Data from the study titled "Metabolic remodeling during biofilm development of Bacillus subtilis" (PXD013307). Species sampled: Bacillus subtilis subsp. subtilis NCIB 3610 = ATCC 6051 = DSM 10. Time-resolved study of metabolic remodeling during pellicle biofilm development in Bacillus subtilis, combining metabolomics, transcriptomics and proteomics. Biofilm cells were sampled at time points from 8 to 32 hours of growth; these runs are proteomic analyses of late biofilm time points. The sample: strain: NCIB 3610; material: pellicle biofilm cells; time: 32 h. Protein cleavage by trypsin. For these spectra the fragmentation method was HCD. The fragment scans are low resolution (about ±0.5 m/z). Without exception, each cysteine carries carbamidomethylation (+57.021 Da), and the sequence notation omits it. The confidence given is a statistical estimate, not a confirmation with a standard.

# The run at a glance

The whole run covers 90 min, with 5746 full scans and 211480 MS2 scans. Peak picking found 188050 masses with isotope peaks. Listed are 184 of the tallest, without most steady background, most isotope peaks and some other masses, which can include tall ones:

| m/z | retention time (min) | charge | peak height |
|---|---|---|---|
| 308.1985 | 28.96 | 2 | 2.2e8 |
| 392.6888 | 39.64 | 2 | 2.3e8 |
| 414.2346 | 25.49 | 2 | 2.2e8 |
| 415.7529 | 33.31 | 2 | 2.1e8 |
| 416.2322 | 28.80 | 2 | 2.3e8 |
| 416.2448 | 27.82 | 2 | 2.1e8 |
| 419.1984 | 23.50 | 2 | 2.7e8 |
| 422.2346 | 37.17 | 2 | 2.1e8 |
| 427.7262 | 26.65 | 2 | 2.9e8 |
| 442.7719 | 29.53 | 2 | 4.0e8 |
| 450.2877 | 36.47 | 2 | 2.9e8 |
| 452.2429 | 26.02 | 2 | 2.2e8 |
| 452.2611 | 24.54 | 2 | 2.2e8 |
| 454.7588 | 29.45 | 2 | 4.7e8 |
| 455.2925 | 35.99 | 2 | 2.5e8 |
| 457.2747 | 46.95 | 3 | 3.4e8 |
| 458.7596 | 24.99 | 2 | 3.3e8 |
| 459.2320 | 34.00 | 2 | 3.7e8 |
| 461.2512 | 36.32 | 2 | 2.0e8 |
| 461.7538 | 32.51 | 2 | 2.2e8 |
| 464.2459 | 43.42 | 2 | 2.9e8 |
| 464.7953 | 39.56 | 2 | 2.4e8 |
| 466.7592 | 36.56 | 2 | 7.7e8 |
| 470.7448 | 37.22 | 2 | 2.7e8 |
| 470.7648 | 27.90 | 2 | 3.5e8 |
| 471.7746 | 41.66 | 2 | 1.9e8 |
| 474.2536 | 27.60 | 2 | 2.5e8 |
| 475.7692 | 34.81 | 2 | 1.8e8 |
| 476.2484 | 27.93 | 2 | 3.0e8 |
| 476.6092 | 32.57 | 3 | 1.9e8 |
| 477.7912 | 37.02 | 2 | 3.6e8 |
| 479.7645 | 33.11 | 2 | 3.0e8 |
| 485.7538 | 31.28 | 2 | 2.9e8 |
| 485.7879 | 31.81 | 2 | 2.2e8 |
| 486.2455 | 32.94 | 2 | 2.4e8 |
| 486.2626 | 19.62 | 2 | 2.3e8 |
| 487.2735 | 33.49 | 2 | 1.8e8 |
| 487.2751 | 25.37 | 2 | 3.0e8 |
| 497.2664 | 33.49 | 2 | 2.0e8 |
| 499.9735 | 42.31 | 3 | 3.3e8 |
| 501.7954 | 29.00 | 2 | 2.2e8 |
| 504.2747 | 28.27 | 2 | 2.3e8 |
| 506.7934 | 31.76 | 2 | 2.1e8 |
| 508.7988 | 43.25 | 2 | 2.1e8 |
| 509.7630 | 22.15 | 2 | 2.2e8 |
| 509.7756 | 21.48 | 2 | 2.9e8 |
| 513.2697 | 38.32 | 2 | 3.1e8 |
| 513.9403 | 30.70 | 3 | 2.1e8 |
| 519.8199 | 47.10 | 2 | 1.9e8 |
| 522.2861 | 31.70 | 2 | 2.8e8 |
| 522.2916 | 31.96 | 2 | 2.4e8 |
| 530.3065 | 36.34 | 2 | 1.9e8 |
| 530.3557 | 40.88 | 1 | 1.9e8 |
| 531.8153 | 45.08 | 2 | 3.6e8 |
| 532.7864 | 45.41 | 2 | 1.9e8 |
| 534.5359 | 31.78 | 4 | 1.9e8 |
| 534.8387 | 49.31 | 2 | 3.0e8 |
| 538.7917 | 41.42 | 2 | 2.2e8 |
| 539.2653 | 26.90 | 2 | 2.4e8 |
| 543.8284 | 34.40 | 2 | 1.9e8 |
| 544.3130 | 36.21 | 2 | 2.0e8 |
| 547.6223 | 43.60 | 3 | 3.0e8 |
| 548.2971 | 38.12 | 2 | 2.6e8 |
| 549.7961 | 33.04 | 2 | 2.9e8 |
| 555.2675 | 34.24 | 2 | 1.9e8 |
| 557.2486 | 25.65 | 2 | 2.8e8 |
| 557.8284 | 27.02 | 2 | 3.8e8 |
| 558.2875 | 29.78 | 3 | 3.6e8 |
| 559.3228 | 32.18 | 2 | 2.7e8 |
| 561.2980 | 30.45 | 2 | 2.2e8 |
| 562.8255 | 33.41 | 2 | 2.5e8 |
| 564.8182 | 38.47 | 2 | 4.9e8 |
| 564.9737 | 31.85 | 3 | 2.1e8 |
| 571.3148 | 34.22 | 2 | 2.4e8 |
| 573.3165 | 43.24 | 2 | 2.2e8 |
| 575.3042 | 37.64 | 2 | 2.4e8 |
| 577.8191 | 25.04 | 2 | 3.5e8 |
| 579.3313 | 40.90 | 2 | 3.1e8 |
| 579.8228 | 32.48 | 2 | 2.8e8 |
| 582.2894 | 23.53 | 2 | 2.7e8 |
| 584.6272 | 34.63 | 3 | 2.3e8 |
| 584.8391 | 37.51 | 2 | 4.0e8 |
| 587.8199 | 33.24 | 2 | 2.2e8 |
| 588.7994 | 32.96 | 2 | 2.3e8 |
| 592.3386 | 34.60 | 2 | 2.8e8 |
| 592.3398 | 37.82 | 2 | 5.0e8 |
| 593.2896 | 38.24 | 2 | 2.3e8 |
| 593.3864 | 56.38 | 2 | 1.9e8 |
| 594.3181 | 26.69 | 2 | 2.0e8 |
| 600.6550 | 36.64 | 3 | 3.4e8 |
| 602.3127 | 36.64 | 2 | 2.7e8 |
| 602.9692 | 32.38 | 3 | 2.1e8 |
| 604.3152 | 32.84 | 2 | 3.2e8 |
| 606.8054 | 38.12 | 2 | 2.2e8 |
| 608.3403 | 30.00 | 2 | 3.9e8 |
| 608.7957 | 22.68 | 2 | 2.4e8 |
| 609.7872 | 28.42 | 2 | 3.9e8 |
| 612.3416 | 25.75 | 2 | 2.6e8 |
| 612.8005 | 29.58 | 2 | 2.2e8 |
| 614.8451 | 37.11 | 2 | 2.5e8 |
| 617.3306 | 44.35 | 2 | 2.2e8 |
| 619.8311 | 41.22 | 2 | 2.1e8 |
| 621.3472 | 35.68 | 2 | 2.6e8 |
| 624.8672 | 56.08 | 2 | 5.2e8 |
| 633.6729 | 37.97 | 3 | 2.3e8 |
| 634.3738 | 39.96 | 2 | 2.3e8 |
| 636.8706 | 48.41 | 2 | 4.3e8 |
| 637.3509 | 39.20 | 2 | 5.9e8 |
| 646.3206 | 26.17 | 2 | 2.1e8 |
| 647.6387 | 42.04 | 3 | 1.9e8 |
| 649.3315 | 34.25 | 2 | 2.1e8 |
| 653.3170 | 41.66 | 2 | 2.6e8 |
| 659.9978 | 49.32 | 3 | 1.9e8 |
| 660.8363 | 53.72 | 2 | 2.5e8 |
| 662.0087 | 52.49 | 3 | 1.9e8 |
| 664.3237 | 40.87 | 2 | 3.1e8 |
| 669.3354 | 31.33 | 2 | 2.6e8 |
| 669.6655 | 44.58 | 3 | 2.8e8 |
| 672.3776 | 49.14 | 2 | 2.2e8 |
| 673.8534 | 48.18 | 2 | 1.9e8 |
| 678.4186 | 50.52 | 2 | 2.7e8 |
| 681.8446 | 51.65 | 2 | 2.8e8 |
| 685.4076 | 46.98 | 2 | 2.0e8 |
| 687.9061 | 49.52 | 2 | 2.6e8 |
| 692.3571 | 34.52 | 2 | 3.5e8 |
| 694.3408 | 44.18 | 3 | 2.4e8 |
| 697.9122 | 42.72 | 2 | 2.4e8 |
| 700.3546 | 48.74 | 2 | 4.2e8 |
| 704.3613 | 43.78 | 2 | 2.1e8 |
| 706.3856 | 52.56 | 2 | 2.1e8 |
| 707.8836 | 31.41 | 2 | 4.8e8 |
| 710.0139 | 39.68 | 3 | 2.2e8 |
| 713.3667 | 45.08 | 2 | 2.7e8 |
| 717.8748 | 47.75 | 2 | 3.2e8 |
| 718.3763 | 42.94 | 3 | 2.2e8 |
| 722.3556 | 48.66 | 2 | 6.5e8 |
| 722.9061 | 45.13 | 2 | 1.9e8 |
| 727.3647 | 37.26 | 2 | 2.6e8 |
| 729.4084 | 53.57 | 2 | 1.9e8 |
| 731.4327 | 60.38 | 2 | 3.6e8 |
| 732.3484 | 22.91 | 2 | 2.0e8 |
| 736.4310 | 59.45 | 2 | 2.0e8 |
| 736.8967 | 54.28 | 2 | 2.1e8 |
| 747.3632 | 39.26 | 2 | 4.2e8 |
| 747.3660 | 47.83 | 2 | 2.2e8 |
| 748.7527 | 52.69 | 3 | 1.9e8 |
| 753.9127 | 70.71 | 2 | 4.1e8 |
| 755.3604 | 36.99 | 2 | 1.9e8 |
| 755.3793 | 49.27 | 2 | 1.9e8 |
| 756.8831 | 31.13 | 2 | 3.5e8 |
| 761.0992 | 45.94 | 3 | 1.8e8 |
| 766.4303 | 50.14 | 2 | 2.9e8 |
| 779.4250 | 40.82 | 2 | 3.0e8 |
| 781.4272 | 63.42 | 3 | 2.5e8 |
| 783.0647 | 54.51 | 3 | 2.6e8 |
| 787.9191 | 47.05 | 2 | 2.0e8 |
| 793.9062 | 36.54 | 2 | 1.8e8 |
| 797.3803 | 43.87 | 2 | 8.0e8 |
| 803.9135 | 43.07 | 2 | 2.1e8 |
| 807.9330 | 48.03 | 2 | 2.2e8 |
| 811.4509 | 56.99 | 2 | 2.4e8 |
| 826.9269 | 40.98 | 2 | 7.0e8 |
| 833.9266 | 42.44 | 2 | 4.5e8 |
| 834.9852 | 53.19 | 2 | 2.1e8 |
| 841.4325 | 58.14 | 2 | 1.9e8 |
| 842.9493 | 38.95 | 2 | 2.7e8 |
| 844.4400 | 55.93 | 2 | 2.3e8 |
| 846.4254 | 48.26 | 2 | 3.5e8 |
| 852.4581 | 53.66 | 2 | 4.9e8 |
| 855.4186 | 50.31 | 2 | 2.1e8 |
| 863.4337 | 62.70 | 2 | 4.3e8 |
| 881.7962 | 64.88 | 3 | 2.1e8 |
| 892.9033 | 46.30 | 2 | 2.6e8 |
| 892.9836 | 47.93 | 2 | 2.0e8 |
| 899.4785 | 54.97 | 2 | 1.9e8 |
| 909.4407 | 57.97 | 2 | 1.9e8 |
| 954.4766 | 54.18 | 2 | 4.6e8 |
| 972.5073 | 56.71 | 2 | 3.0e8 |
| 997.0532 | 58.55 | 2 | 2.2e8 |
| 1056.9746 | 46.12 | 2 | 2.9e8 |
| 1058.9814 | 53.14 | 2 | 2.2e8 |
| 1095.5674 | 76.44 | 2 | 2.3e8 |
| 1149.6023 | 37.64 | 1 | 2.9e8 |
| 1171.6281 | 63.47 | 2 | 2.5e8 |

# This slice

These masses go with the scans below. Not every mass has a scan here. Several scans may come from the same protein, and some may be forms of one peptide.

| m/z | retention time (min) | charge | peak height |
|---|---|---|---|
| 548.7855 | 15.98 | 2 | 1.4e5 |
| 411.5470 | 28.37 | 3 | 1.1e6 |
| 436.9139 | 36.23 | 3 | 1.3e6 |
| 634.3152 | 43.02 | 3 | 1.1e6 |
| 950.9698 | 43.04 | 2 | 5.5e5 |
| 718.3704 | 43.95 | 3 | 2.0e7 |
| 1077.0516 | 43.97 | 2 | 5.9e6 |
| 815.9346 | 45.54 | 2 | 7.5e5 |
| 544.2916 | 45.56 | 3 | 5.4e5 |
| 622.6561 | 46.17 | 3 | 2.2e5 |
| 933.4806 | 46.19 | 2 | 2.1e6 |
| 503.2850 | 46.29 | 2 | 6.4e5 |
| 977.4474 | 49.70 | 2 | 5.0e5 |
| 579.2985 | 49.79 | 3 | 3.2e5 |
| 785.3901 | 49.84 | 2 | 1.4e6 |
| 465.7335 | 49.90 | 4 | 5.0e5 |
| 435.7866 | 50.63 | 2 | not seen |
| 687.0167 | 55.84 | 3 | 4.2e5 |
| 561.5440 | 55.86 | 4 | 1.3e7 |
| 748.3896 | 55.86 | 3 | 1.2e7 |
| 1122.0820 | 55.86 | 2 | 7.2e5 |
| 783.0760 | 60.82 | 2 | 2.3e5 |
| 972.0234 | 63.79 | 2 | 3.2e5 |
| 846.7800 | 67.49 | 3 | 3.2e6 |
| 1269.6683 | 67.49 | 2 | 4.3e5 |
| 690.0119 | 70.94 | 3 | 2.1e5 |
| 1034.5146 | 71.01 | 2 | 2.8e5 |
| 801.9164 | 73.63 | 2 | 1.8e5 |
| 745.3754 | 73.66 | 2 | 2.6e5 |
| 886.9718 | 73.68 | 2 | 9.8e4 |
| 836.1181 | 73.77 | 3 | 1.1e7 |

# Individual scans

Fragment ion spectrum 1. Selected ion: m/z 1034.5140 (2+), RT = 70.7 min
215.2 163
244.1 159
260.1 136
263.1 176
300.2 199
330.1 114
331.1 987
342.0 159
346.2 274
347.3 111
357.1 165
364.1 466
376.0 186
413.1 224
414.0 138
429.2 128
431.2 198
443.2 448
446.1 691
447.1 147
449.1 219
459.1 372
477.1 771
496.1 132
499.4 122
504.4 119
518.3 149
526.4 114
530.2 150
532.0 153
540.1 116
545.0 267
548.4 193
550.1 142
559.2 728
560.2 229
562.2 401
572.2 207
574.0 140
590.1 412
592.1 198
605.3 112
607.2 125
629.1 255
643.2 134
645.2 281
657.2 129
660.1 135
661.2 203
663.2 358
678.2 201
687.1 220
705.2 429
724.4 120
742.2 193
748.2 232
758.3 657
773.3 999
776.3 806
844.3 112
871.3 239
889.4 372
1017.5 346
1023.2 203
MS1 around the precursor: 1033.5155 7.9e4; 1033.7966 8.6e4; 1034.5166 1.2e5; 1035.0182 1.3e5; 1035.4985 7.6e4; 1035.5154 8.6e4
Suggested sequence: DVM[Oxidation]DLLEDVDFSINVISK
Assignment confidence: 0.90
Alternatives: n/a
From: Glucose-6-phosphate isomerase (pgi, P80860)
Annotation:
y4 446.1
b4 477.1
b5 590.1
y3-NH3 330.1
y4-NH3 429.2
b4-H2O 459.1
b5-H2O 572.2
a4 449.1
y4 13C 447.1

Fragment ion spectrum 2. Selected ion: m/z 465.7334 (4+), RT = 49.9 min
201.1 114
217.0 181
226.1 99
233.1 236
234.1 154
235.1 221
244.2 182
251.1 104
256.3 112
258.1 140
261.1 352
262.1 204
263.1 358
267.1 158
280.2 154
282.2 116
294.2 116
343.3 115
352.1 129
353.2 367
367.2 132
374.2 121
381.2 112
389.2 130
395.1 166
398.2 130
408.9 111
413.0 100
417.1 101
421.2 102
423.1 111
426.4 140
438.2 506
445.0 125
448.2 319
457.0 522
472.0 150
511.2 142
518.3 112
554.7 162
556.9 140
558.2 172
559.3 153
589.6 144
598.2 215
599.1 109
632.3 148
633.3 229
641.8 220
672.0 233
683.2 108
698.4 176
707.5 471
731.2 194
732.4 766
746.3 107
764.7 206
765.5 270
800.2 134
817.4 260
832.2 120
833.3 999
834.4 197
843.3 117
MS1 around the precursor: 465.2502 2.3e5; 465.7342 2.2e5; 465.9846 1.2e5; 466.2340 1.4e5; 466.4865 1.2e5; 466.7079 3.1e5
Suggested sequence: ALFDAFSHMDTLHLNK
Assignment confidence: 0.99
Alternatives: n/a
From: Uncharacterized HTH-type transcriptional regulator YxbF (yxbF, P46330)
Annotation:
y2 261.1
y3 374.2
y9^2 554.7
y10^2 598.2
y11^2 672.0
y11^3 448.2
y12^2 707.5
b5 518.3
y4 or b9^2 511.2

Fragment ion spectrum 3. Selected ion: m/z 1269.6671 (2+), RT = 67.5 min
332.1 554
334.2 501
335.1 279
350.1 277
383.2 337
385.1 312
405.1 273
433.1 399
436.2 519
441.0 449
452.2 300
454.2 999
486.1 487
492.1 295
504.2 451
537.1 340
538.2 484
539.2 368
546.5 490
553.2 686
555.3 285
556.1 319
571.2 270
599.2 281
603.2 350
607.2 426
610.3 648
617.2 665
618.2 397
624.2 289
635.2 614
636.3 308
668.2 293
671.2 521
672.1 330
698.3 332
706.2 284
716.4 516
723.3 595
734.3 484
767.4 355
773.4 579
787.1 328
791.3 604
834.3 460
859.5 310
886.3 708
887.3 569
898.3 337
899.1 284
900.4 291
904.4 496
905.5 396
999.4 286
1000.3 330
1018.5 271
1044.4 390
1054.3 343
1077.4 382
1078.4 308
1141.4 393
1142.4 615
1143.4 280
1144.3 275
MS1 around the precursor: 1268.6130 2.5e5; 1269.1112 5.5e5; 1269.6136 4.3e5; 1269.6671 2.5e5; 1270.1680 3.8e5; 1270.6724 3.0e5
Suggested sequence: YSVLTAVGLLPIAVSGVNIDDM[Oxidation]M[Oxidation]K
Assignment confidence: 0.99
Alternatives: n/a
From: Glucose-6-phosphate isomerase (pgi, P80860)
Annotation:
y3 441.0
y4 556.1
y5 671.2
y7 898.3
y9 1054.3
y10 1141.4
b3 350.1
b6 635.2
b7 734.3
b8 791.3
b9 904.4
b6-H2O 617.2
b10-H2O 999.4
b6 13C 636.3

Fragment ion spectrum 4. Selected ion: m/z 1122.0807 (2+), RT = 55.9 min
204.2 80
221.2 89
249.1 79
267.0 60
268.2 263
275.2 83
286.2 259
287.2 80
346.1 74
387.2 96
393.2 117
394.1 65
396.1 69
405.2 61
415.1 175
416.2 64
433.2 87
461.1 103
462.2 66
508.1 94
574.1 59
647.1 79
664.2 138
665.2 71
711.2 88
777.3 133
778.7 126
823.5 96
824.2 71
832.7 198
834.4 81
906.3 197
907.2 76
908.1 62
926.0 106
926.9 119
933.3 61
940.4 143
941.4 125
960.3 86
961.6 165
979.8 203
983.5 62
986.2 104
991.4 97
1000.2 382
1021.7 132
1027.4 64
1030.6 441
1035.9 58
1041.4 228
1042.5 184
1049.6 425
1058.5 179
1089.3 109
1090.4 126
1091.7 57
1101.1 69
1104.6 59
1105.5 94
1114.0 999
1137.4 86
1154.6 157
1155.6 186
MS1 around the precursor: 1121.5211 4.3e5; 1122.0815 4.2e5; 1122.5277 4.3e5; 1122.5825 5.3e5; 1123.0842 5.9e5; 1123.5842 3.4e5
Suggested sequence: ALTFFNEHELTYLRDFVK
Assignment confidence: 0.99
Alternatives: n/a
From: Glucose-6-phosphate isomerase (pgi, P80860)
Annotation:
y3 393.2
y4 508.1
y5 664.2
y6 777.3
y7 940.4
y8 1041.4
y9 1154.6
b3 286.2
b4 433.2
b8 960.3
b9 1089.3
b15^2 926.0
b3-H2O 268.2
b4-H2O 415.1
a4 405.2
b7 or y13-H2O^2 823.5
precursor-NH3^2 1114.0
b4-H2O 13C 416.2
y5 13C 665.2
y8 13C 1042.5

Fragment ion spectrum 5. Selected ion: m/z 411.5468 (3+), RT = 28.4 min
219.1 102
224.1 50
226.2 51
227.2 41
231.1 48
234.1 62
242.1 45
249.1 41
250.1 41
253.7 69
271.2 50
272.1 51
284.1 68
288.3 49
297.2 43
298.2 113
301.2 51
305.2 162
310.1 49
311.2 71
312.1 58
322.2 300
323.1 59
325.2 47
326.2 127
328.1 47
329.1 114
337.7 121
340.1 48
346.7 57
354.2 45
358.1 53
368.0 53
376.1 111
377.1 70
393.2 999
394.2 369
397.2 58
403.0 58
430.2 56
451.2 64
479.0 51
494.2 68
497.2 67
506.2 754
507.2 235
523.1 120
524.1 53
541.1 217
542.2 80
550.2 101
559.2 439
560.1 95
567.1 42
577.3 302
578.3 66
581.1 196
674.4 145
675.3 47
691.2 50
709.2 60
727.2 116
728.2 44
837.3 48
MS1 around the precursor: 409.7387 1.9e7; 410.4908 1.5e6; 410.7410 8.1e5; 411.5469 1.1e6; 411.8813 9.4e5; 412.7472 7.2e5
Suggested sequence: SGTT[Dehydrated]TEPAIAFR
Assignment confidence: 0.50
Alternatives: SGT[Dehydrated]TTEPAIAFR (prob. 0.15); S[Dehydrated]GTTTEPAIAFR (prob. 0.10); SGTTT[Dehydrated]EPAIAFR (prob. 0.05); another sequence or form (prob. 0.20)
Same sequence; the site is what is uncertain.
From: Glucose-6-phosphate isomerase (pgi, P80860)
Annotation (first sequence):
y2 322.2
y3 393.2
y4 506.2
y5 577.3
y6 674.4
y6^2 337.7
y9^2 494.2
b4 329.1
b5 430.2
b6 559.2
b8 727.2
y3-NH3 376.1
b8-H2O 709.2
y3 13C 394.2
y4 13C 507.2
b6 13C 560.1
y5 13C 578.3
y6 13C 675.3
b8 13C 728.2

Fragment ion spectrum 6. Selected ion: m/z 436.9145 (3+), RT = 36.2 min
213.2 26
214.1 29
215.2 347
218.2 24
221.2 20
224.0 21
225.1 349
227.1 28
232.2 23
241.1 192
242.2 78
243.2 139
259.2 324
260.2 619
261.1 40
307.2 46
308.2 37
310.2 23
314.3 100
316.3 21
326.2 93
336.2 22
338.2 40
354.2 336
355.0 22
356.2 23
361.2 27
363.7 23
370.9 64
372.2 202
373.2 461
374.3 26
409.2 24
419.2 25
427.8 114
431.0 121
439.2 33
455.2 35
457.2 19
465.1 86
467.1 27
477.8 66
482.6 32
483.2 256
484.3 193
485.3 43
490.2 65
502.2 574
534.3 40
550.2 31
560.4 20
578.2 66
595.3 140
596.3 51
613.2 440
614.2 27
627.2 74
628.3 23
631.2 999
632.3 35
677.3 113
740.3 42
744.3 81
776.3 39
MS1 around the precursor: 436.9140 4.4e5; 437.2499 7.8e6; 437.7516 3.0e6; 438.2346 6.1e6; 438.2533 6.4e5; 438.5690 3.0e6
Suggested sequence: QILTILHEEGR
Assignment confidence: 0.90
Alternatives: n/a
From: Uncharacterized HTH-type transcriptional regulator YwrC (ywrC, O05217)
Annotation:
y2 232.2
y3 361.2
y4 490.2
y5 627.2
y5^2 314.3
y6 740.3
y6^2 370.9
y8^2 477.8
precursor-H2O^3 431.0
y5 13C 628.3

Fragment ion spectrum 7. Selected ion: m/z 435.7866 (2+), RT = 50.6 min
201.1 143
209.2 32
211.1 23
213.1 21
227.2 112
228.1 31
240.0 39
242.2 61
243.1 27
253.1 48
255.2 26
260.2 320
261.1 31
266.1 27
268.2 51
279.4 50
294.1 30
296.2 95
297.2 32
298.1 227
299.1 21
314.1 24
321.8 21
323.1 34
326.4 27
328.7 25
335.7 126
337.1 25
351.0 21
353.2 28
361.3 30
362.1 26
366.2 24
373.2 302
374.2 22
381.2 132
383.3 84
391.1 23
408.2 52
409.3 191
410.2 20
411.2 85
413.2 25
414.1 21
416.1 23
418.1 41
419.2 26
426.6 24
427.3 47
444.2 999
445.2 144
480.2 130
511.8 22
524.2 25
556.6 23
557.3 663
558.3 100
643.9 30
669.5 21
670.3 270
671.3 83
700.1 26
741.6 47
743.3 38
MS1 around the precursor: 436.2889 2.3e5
Suggested sequence: EALLALLK
Assignment confidence: 0.99
Alternatives: n/a
From: Uncharacterized HTH-type transcriptional regulator YxbF (yxbF, P46330)
Annotation:
y2 260.2
y3 373.2
y4 444.2
y5 557.3
y6 670.3
y6^2 335.7
y7 741.6
b2 201.1
b3 314.1
b3-H2O 296.2
b4-H2O 409.3
b5-H2O 480.2
y3 13C 374.2
b4-H2O 13C 410.2
y4 13C 445.2
y5 13C 558.3
y6 13C 671.3

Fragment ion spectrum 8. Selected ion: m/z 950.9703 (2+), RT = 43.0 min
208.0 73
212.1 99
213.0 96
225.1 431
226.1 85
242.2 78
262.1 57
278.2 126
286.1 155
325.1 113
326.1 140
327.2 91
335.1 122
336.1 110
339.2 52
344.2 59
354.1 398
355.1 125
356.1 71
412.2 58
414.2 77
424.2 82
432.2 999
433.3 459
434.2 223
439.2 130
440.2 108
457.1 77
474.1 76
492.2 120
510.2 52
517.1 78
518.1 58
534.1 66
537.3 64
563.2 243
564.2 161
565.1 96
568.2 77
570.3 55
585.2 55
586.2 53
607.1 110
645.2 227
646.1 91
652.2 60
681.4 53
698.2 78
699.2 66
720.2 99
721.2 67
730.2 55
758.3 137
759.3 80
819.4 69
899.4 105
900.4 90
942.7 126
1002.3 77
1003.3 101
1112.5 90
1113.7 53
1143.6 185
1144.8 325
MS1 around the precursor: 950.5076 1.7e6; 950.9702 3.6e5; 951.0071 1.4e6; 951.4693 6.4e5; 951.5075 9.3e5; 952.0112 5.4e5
Suggested sequence: SHEYQIPNLVLDETDK
Assignment confidence: 0.99
Alternatives: n/a
From: Uncharacterized HTH-type transcriptional regulator YwrC (ywrC, O05217)
Annotation:
y2 262.1
y4 492.2
y5 607.1
y6 720.2
y7 819.4
y10 1143.6
b2 225.1
b3 354.1
b4 517.1
b5 645.2
b6 758.3
y4-H2O 474.1
b2-NH3 208.0
a3 326.1
b3 13C 355.1
b5 13C 646.1
b6 13C 759.3

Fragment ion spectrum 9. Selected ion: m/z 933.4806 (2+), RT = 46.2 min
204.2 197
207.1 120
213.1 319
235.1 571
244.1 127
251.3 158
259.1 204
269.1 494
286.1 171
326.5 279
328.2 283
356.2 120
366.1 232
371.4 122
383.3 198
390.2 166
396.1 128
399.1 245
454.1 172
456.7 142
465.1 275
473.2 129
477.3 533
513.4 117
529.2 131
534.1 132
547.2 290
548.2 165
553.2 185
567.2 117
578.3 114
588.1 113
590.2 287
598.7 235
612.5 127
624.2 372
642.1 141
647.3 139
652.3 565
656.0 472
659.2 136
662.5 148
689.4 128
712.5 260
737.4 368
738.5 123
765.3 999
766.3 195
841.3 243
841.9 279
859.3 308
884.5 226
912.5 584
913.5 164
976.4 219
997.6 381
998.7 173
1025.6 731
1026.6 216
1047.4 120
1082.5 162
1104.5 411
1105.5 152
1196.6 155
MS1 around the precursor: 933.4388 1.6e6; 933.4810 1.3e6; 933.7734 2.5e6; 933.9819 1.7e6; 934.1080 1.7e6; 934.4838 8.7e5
Suggested sequence: RGNPQVIFIGNNISSSY
Assignment confidence: 0.99
Alternatives: n/a
From: Glucose-6-phosphate isomerase (pgi, P80860)
Annotation:
y2 269.1
y3 356.2
y8 841.3
b3 328.2
b5 553.2
b6 652.3
b7 765.3
b8 912.5
b9 1025.6
b10 1082.5
b11 1196.6
b12^2 656.0
a6 624.2
a7 737.4
b7 13C 766.3
b8 13C 913.5
b9 13C 1026.6

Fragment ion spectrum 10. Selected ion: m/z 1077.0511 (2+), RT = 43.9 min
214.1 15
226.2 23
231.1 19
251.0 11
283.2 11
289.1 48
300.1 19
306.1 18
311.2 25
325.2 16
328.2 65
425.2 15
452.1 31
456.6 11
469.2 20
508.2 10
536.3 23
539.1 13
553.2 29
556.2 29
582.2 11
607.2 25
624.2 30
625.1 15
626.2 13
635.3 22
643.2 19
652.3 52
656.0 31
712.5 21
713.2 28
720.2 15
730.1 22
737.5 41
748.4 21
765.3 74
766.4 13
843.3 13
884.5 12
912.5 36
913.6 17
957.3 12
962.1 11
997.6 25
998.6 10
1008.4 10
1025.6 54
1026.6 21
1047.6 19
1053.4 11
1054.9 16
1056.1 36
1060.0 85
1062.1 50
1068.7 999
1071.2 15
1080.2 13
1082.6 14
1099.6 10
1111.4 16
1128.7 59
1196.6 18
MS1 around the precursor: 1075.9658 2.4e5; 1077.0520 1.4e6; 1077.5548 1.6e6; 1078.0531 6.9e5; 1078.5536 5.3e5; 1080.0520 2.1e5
Compared with scan 9, the neutral mass is about 287.14 Da heavier. The peaks in common include scan 9's b3, b5, b6, b7, b8 and b9. Shifted by that mass: scan 9's y2 to 556.2 (y4 here).
Suggested sequence: RGNPQVIFIGNNISSSYMR
Assignment confidence: 0.99
Alternatives: n/a
From: Glucose-6-phosphate isomerase (pgi, P80860)
Annotation:
y4 556.2
b3 328.2
b5 553.2
b6 652.3
b7 765.3
b8 912.5
b9 1025.6
y2-NH3 289.1
y3-NH3 452.1
y6-NH3 713.2
b3-NH3 311.2
b6-NH3 635.3
b7-NH3 748.4
a6 624.2
a7 737.5
a9 997.6
b7 13C 766.4
b8 13C 913.6
b9 13C 1026.6

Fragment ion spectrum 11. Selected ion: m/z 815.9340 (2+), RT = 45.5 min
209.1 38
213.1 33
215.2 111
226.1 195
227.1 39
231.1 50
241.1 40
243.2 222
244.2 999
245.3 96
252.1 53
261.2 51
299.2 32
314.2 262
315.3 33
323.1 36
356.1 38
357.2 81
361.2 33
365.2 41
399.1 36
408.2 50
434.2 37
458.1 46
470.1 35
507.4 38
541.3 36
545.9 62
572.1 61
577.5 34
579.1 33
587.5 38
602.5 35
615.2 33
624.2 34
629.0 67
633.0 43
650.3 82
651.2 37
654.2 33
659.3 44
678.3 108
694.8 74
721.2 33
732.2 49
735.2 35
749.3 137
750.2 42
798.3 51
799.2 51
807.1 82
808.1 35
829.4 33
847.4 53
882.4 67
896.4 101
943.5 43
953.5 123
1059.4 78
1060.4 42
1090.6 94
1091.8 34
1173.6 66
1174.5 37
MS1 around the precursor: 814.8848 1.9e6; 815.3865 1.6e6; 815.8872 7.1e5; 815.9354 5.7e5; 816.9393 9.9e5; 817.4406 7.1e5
Suggested sequence: IEALNHAFYNTLPK
Assignment confidence: 0.99
Alternatives: n/a
From: Glucose-6-phosphate isomerase (pgi, P80860)
Annotation:
y2 244.2
y3 357.2
y7 882.4
y8 953.5
y9 1090.6
b2 243.2
b3 314.2
b5 541.3
b6 678.3
b7 749.3
b8 896.4
b9 1059.4
b10 1173.6
y2-H2O 226.1
a2 215.2
a4 399.1
a6 650.3
precursor-H2O^2 807.1
b7 13C 750.2
b9 13C 1060.4
b10 13C 1174.5

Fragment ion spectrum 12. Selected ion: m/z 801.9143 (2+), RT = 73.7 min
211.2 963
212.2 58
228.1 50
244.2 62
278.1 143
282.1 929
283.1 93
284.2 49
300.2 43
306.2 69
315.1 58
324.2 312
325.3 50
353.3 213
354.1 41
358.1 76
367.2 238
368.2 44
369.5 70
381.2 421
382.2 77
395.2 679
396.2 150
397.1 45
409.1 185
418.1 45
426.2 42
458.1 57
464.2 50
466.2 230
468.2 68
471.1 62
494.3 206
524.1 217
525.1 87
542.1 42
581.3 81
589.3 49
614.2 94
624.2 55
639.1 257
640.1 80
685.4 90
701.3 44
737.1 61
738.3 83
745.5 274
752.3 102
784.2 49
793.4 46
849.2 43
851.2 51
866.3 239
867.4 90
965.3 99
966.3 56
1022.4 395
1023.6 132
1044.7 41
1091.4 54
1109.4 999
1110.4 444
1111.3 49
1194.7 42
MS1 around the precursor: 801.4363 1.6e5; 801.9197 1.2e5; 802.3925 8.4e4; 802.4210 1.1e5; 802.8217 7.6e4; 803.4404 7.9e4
Suggested sequence: LPIAVSGVNIDDMMK
Assignment confidence: 0.99
Alternatives: n/a
From: Glucose-6-phosphate isomerase (pgi, P80860)
Annotation:
y2 278.1
y3 409.1
y4 524.1
y5 639.1
y6 752.3
y7 866.3
y8 965.3
y9 1022.4
y10 1109.4
y14^2 745.5
b2 211.2
b3 324.2
b4 395.2
b5 494.3
b6 581.3
b12 1194.7
y7-NH3 849.2
y10-H2O 1091.4
b3-H2O 306.2
a4 367.2
a5 466.2
b4 13C 396.2
y4 13C 525.1
y5 13C 640.1
y7 13C 867.4
y8 13C 966.3
y10 13C 1110.4

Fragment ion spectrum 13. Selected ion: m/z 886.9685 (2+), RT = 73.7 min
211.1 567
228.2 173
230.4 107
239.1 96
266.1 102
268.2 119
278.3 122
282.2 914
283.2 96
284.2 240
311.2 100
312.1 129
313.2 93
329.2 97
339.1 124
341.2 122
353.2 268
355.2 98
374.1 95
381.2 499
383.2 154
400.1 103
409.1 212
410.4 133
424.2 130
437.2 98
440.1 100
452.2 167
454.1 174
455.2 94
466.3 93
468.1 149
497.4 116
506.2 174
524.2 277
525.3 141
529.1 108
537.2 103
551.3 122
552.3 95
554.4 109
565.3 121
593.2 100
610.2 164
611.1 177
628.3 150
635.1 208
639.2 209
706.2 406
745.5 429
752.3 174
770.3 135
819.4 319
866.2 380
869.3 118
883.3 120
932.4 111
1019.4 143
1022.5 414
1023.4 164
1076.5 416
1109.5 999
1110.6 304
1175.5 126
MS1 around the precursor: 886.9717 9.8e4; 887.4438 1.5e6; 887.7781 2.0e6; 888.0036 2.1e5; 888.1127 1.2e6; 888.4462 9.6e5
Relative to scan 12, this peptide measures about 170.11 Da heavier. The peaks in common include that scan's y3, y4, y5, y6, y7, y9, y10 and y14^2. Shifted by that mass: that scan's b2 to 381.2 (b4 here), b4 to 565.3 (b6 here).
Suggested sequence: GLLPIAVSGVNIDDMMK
Assignment confidence: 0.99
Alternatives: n/a
From: Glucose-6-phosphate isomerase (pgi, P80860)
Annotation:
y3 409.1
y4 524.2
y5 639.2
y6 752.3
y7 866.2
y9 1022.5
y10 1109.5
y14^2 745.5
b3 284.2
b4 381.2
b6 565.3
b3-H2O 266.1
a4 353.2
a5 466.3
a6 537.2
y9 13C 1023.4
y10 13C 1110.6

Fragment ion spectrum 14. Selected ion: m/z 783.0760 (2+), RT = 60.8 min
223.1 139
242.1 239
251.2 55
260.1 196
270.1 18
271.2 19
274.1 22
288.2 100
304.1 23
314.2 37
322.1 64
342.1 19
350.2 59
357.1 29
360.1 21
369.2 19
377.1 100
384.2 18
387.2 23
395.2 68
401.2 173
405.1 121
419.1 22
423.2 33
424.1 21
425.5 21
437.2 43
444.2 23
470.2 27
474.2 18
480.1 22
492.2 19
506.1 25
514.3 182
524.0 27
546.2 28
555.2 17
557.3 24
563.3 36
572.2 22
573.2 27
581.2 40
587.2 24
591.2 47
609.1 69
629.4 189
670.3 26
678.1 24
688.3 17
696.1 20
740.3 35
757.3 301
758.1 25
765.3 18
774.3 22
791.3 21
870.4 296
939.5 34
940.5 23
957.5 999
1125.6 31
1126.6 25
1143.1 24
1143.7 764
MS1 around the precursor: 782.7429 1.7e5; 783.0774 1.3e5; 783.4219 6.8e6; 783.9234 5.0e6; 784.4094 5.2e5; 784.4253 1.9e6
Suggested sequence: no reliable match

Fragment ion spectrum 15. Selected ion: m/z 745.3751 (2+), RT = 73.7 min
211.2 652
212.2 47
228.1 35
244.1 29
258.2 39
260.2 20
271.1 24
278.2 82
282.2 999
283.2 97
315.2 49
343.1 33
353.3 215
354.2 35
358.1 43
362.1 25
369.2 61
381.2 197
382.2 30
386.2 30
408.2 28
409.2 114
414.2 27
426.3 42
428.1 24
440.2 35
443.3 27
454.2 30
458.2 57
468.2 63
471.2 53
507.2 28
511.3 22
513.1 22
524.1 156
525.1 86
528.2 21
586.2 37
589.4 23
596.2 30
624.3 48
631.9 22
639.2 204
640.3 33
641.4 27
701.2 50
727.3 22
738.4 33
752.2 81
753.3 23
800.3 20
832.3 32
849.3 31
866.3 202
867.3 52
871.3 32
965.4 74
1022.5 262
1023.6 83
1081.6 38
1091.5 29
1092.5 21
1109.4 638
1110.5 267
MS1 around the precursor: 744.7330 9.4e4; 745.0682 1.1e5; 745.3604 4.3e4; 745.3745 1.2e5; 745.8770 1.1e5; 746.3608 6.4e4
Against scan 12, the neutral mass is about 113.08 Da lighter. Recurring here: that scan's y3, y4, y5, y6, y7, y8, y9 and y10. Shifted by that mass: scan 12's b3 to 211.2 (b2 here), b4 to 282.2 (b3 here), b5 to 381.2 (b4 here), b6 to 468.2 (b5 here), b12 to 1081.6 (b11 here).
Suggested sequence: PIAVSGVNIDDMMK
Assignment confidence: 0.99
Alternatives: n/a
From: Glucose-6-phosphate isomerase (pgi, P80860)
Annotation:
y2 278.2
y3 409.2
y4 524.1
y5 639.2
y6 752.2
y7 866.3
y8 965.4
y9 1022.5
y10 1109.4
b2 211.2
b3 282.2
b4 381.2
b5 468.2
b7 624.3
b8 738.4
b11 1081.6
y2-H2O 260.2
y7-NH3 849.3
y10-H2O 1091.5
a4 353.3
a5 440.2
b4 13C 382.2
y6 13C 753.3
y7 13C 867.3
y9 13C 1023.6
y10 13C 1110.5

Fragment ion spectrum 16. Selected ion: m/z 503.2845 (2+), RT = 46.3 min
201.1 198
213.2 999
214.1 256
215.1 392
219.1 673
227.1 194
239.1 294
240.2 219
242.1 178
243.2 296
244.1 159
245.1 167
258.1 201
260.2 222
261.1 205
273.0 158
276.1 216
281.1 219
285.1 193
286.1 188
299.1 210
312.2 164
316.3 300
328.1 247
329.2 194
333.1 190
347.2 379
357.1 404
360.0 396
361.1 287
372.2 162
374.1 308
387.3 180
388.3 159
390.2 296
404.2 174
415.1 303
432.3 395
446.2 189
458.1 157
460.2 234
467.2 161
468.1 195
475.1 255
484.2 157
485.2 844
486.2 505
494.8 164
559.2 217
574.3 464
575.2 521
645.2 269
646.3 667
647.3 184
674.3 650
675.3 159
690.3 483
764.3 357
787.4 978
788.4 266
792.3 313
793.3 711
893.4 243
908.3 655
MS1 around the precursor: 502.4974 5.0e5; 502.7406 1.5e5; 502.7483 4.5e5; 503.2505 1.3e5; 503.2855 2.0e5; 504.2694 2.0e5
Suggested sequence: AFLDVLAEK
Assignment confidence: 0.99
Alternatives: n/a
From: Uncharacterized HTH-type transcriptional regulator YxbF (yxbF, P46330)
Annotation:
y2 276.1
y3 347.2
y4 460.2
y5 559.2
y6 674.3
y7 787.4
b2 219.1
y2-H2O 258.1
b2-H2O 201.1
y6 13C 675.3
y7 13C 788.4

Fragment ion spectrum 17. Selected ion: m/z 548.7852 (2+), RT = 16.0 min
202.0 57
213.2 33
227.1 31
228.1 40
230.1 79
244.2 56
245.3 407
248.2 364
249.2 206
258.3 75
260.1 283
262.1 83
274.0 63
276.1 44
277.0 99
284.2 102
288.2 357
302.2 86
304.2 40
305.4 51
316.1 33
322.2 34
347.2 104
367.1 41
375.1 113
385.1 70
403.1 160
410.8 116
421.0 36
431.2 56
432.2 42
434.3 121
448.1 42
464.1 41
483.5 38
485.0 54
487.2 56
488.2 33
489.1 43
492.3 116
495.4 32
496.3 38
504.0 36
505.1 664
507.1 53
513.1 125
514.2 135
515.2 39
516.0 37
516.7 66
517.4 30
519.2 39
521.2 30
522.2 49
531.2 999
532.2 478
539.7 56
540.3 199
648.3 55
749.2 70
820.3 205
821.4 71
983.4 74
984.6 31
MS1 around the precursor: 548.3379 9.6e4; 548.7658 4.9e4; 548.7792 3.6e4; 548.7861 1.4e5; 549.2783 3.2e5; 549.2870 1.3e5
Suggested sequence: IYATTDKER
Assignment confidence: 0.90
Alternatives: n/a
From: Glucose-6-phosphate isomerase (pgi, P80860)
Annotation:
y2 304.2
y5 648.3
y6 749.2
y6^2 375.1
y7 820.3
y7^2 410.8
y8 983.4
y8^2 492.3
b2 277.0
b4-H2O 431.2
a5 522.2
y7 13C 821.4
y8 13C 984.6

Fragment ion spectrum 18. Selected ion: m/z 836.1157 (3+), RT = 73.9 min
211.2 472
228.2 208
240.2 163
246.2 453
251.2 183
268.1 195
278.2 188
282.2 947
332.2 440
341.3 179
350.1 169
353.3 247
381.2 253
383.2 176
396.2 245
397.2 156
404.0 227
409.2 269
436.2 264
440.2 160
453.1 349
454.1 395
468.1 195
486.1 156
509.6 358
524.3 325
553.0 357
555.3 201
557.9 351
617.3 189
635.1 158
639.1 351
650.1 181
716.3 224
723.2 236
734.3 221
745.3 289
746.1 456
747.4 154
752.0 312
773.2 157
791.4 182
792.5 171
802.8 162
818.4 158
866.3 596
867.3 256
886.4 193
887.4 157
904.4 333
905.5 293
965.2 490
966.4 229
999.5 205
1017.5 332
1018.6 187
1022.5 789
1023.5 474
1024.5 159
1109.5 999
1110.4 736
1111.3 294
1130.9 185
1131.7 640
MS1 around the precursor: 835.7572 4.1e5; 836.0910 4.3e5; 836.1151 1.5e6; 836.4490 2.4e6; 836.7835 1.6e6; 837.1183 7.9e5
Against scan 3, the neutral mass is about 31.99 Da lighter. The peaks in common include that scan's b3, b6, b7, b8 and b9. Moved by the same mass: scan 3's y3 to 409.2, y4 to 524.3, y5 to 639.1, y7 to 866.3, y10 to 1109.5.
Suggested sequence: YSVLTAVGLLPIAVSGVNIDDMMK
Assignment confidence: 0.99
Alternatives: n/a
From: Glucose-6-phosphate isomerase (pgi, P80860)
Annotation:
y2 278.2
y3 409.2
y4 524.3
y5 639.1
y6 752.0
y7 866.3
y8 965.2
y10 1109.5
y10^2 555.3
y14^2 745.3
b2 251.2
b3 350.1
b6 635.1
b7 734.3
b8 791.4
b9 904.4
b10 1017.5
b13^2 650.1
b6-H2O 617.3
b7-H2O 716.3
b8-H2O 773.2
b9-H2O 886.4
b10-H2O 999.5
y9 or y20^2 1022.5
y7 13C 867.3
b10 13C 1018.6
y10 13C 1110.4

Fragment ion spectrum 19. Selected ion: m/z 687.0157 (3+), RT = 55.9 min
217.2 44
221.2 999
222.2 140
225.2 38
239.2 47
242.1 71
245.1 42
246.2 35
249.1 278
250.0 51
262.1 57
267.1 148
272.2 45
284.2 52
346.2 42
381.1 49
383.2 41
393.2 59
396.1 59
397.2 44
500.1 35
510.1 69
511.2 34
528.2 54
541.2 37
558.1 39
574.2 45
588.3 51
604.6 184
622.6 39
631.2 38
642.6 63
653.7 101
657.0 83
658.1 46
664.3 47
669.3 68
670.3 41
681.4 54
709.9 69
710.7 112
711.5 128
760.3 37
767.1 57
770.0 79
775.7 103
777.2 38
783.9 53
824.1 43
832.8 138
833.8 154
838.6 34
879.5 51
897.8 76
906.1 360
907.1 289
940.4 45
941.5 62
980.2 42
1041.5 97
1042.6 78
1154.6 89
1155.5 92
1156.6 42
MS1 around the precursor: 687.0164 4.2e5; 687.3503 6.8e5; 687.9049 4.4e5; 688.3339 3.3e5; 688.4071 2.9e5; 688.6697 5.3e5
Relative to scan 4, this peptide measures about 184.12 Da lighter. The two peak together, so the shorter may have broken off the longer in the ion source. Shared peaks include scan 4's y3, y5, y7, y8 and y9. Moved by the same mass, divided by the ion's charge: that scan's b4 to 249.1 (b2 here), b15^2 to 833.8 (b13^2 here).
Suggested sequence: TFFNEHELTYLRDFVK
Assignment confidence: 0.99
Alternatives: n/a
From: Glucose-6-phosphate isomerase (pgi, P80860)
Annotation:
y3 393.2
y5 664.3
y7 940.4
y8 1041.5
y9 1154.6
y11^2 710.7
y12^2 775.7
y13^2 832.8
y14^2 906.1
y14^3 604.6
y15^3 653.7
b2 249.1
b3 396.1
b4 510.1
b13^2 833.8
a2 221.2
y8 13C 1042.6

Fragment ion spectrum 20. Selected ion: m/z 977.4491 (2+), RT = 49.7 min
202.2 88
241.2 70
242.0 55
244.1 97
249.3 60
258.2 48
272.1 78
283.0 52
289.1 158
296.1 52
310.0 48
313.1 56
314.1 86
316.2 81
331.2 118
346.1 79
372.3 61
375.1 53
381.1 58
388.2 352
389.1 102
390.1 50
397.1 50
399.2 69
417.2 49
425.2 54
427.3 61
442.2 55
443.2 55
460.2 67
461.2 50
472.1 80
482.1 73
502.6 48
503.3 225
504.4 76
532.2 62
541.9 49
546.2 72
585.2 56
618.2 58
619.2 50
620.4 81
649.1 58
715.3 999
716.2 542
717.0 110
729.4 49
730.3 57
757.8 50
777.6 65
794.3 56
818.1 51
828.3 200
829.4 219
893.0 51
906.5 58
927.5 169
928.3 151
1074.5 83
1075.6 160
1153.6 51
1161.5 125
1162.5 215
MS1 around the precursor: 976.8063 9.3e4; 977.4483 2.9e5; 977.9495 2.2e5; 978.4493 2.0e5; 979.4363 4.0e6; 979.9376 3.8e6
Suggested sequence: SNEEGFESFVIPDDVGGR
Assignment confidence: 0.99
Alternatives: n/a
From: Glucose-6-phosphate isomerase (pgi, P80860)
Annotation:
y3 289.1
y4 388.2
y5 503.3
y6 618.2
y7 715.3
y8 828.3
y9 927.5
y10 1074.5
y11 1161.5
b2 202.2
b3 331.2
b4 460.2
y3-NH3 272.1
b3-H2O 313.1
b3-NH3 314.1
b4-H2O 442.2
y4 13C 389.1
y5 13C 504.4
y7 13C 716.2

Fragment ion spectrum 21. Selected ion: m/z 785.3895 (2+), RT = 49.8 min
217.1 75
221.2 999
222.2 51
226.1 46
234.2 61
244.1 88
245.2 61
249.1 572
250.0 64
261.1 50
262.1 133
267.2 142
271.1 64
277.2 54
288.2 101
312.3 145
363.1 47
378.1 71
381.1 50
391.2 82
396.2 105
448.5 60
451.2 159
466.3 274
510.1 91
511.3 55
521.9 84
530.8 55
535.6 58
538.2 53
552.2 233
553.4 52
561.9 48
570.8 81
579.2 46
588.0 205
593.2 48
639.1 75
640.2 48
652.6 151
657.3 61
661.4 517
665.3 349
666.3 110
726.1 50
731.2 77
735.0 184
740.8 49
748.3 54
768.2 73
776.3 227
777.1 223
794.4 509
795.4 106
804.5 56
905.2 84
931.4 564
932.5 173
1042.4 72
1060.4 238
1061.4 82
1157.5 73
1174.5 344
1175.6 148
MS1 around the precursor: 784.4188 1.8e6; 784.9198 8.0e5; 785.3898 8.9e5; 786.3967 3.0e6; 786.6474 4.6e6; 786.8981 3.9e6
Compared with scan 19, this peptide measures about 489.26 Da lighter. Recurring here: that scan's b2, b3 and b4. Shifted by that mass, divided by the ion's charge: scan 19's y7 to 451.2 (y3 here), y8 to 552.2 (y4 here), y9 to 665.3 (y5 here), y11^2 to 466.3 (y7^2 here), y12^2 to 530.8 (y8^2 here).
Suggested sequence: TFFNEHELTYLR
Assignment confidence: 0.99
Alternatives: n/a
From: Glucose-6-phosphate isomerase (pgi, P80860)
Annotation:
y2 288.2
y3 451.2
y4 552.2
y5 665.3
y6 794.4
y7 931.4
y7^2 466.3
y8 1060.4
y8^2 530.8
y9 1174.5
y9^2 588.0
y10^2 661.4
y11^2 735.0
b2 249.1
b3 396.2
b4 510.1
b5 639.1
b6 776.3
b7 905.2
y2-NH3 271.1
y8-H2O 1042.4
y8-H2O^2 521.9
y9-NH3 1157.5
b3-H2O 378.1
a2 221.2
a6 748.3
y5 13C 666.3
y6 13C 795.4
y7 13C 932.5
y8 13C 1061.4
y9 13C 1175.6

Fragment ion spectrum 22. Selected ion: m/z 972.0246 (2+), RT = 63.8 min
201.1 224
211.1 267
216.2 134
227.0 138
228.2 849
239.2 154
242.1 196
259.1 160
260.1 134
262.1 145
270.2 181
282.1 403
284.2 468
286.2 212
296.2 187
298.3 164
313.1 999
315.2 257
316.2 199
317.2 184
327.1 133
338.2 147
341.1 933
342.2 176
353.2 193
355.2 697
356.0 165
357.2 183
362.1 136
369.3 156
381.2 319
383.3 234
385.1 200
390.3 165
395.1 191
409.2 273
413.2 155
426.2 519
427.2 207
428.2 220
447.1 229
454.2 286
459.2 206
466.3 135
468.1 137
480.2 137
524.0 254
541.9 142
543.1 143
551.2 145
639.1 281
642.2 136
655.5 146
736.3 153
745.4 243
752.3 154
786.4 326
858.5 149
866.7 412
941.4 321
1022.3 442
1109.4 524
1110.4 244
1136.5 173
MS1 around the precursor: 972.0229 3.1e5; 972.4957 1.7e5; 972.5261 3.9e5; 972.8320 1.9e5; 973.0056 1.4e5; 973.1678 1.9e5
Compared with scan 13, this peptide measures about 170.11 Da heavier. Shared peaks include that scan's y3, y4, y5, y6, y9, y10 and y14^2. Shifted by that mass: that scan's b3 to 454.2 (b5 here), b4 to 551.2 (b6 here).
Suggested sequence: AVGLLPIAVSGVNIDDMMK
Assignment confidence: 0.99
Alternatives: n/a
From: Glucose-6-phosphate isomerase (pgi, P80860)
Annotation:
y3 409.2
y4 524.0
y5 639.1
y6 752.3
y9 1022.3
y10 1109.4
y14^2 745.4
y16^2 858.5
b3 228.2
b4 341.1
b5 454.2
b6 551.2
a4 313.1
a5 426.2
y10 13C 1110.4

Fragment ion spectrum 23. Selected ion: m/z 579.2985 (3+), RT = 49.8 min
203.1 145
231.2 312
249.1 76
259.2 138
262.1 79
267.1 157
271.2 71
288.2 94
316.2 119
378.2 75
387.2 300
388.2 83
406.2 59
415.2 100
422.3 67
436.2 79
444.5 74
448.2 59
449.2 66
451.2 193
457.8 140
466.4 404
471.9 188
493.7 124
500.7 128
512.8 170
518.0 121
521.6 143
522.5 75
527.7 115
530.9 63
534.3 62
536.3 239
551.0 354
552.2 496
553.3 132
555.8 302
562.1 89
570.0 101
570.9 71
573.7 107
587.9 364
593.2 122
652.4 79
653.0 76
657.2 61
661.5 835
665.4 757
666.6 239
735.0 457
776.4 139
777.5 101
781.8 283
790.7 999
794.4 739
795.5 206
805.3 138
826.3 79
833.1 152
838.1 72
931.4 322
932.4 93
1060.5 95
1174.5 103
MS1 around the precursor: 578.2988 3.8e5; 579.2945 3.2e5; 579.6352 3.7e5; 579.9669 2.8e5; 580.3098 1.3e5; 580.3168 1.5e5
Against scan 21, this peptide measures about 166.11 Da heavier. The peaks in common include that scan's y7, y7^2, y8, y8^2, y9, y9^2, y10^2 and y11^2. Moved by the same mass: that scan's b2 to 415.2 (b4 here), b3 to 562.1 (b5 here), b5 to 805.3 (b7 here).
Suggested sequence: ALT[Dehydrated]FFNEHELTYLR
Assignment confidence: 0.90
Alternatives: n/a
From: Glucose-6-phosphate isomerase (pgi, P80860)
Annotation:
y2 288.2
y3 451.2
y4 552.2
y5 665.4
y6 794.4
y7 931.4
y7^2 466.4
y8 1060.5
y8^2 530.9
y9 1174.5
y9^2 587.9
y10^2 661.5
y11^2 735.0
y12^3 518.0
y13^2 833.1
y13^3 555.8
b4 415.2
b5 562.1
b7 805.3
b8^2 471.9
b9^2 536.3
b10^2 593.2
b13^2 781.8
y10-H2O^2 652.4
a4 387.2
y12^2 or y6-H2O 776.4
y4 13C 553.3
y5 13C 666.6
y6 13C 795.5
y7 13C 932.4

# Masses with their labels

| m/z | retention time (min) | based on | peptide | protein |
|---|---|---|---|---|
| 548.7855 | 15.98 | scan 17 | IYATTDKER | pgi |
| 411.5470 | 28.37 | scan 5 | SGTT[Dehydrated]TEPAIAFR (site uncertain) | pgi |
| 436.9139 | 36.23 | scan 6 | QILTILHEEGR | ywrC |
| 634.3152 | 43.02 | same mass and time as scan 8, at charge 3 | SHEYQIPNLVLDETDK | ywrC |
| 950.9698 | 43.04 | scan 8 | SHEYQIPNLVLDETDK | ywrC |
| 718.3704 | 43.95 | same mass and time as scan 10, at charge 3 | RGNPQVIFIGNNISSSYMR | pgi |
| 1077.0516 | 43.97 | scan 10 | RGNPQVIFIGNNISSSYMR | pgi |
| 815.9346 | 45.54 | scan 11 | IEALNHAFYNTLPK | pgi |
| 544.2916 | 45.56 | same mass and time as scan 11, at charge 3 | IEALNHAFYNTLPK | pgi |
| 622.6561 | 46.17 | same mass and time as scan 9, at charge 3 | RGNPQVIFIGNNISSSY | pgi |
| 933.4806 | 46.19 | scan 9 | RGNPQVIFIGNNISSSY | pgi |
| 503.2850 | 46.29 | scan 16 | AFLDVLAEK | yxbF |
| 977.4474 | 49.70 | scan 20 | SNEEGFESFVIPDDVGGR | pgi |
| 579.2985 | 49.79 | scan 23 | ALT[Dehydrated]FFNEHELTYLR | pgi |
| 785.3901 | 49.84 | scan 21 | TFFNEHELTYLR | pgi |
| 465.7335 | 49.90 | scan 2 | ALFDAFSHMDTLHLNK | yxbF |
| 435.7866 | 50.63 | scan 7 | EALLALLK | yxbF |
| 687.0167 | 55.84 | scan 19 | TFFNEHELTYLRDFVK | pgi |
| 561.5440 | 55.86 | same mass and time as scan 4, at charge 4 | ALTFFNEHELTYLRDFVK | pgi |
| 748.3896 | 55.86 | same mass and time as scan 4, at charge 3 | ALTFFNEHELTYLRDFVK | pgi |
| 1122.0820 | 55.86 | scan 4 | ALTFFNEHELTYLRDFVK | pgi |
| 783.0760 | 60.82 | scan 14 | unknown | - |
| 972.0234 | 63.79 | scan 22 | AVGLLPIAVSGVNIDDMMK | pgi |
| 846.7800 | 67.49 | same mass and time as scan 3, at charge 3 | YSVLTAVGLLPIAVSGVNIDDM[Oxidation]M[Oxidation]K | pgi |
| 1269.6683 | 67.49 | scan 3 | YSVLTAVGLLPIAVSGVNIDDM[Oxidation]M[Oxidation]K | pgi |
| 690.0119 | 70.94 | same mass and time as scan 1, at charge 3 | DVM[Oxidation]DLLEDVDFSINVISK | pgi |
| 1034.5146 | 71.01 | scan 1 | DVM[Oxidation]DLLEDVDFSINVISK | pgi |
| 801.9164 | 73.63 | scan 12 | LPIAVSGVNIDDMMK | pgi |
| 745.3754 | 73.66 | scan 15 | PIAVSGVNIDDMMK | pgi |
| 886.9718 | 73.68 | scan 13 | GLLPIAVSGVNIDDMMK | pgi |
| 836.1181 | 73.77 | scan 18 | YSVLTAVGLLPIAVSGVNIDDMMK | pgi |

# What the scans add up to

- Scans 1, 3, 4, 5, 9, 10, 11, 12, 13, 15, 17, 18, 19, 20, 21, 22 and 23: 16 peptides of Glucose-6-phosphate isomerase (pgi, P80860). These scans cover residues 11-28, 92-105, 108-156, 175-183 and 190-231 of its 450 residues.
- Scans 2, 7 and 16: 3 peptides of Uncharacterized HTH-type transcriptional regulator YxbF (yxbF, P46330). These scans cover residues 11-18, 66-81 and 210-218 of its 380 residues.
- Scans 6 and 8: 2 peptides of Uncharacterized HTH-type transcriptional regulator YwrC (ywrC, O05217). These scans cover residues 2-28 of its 158 residues.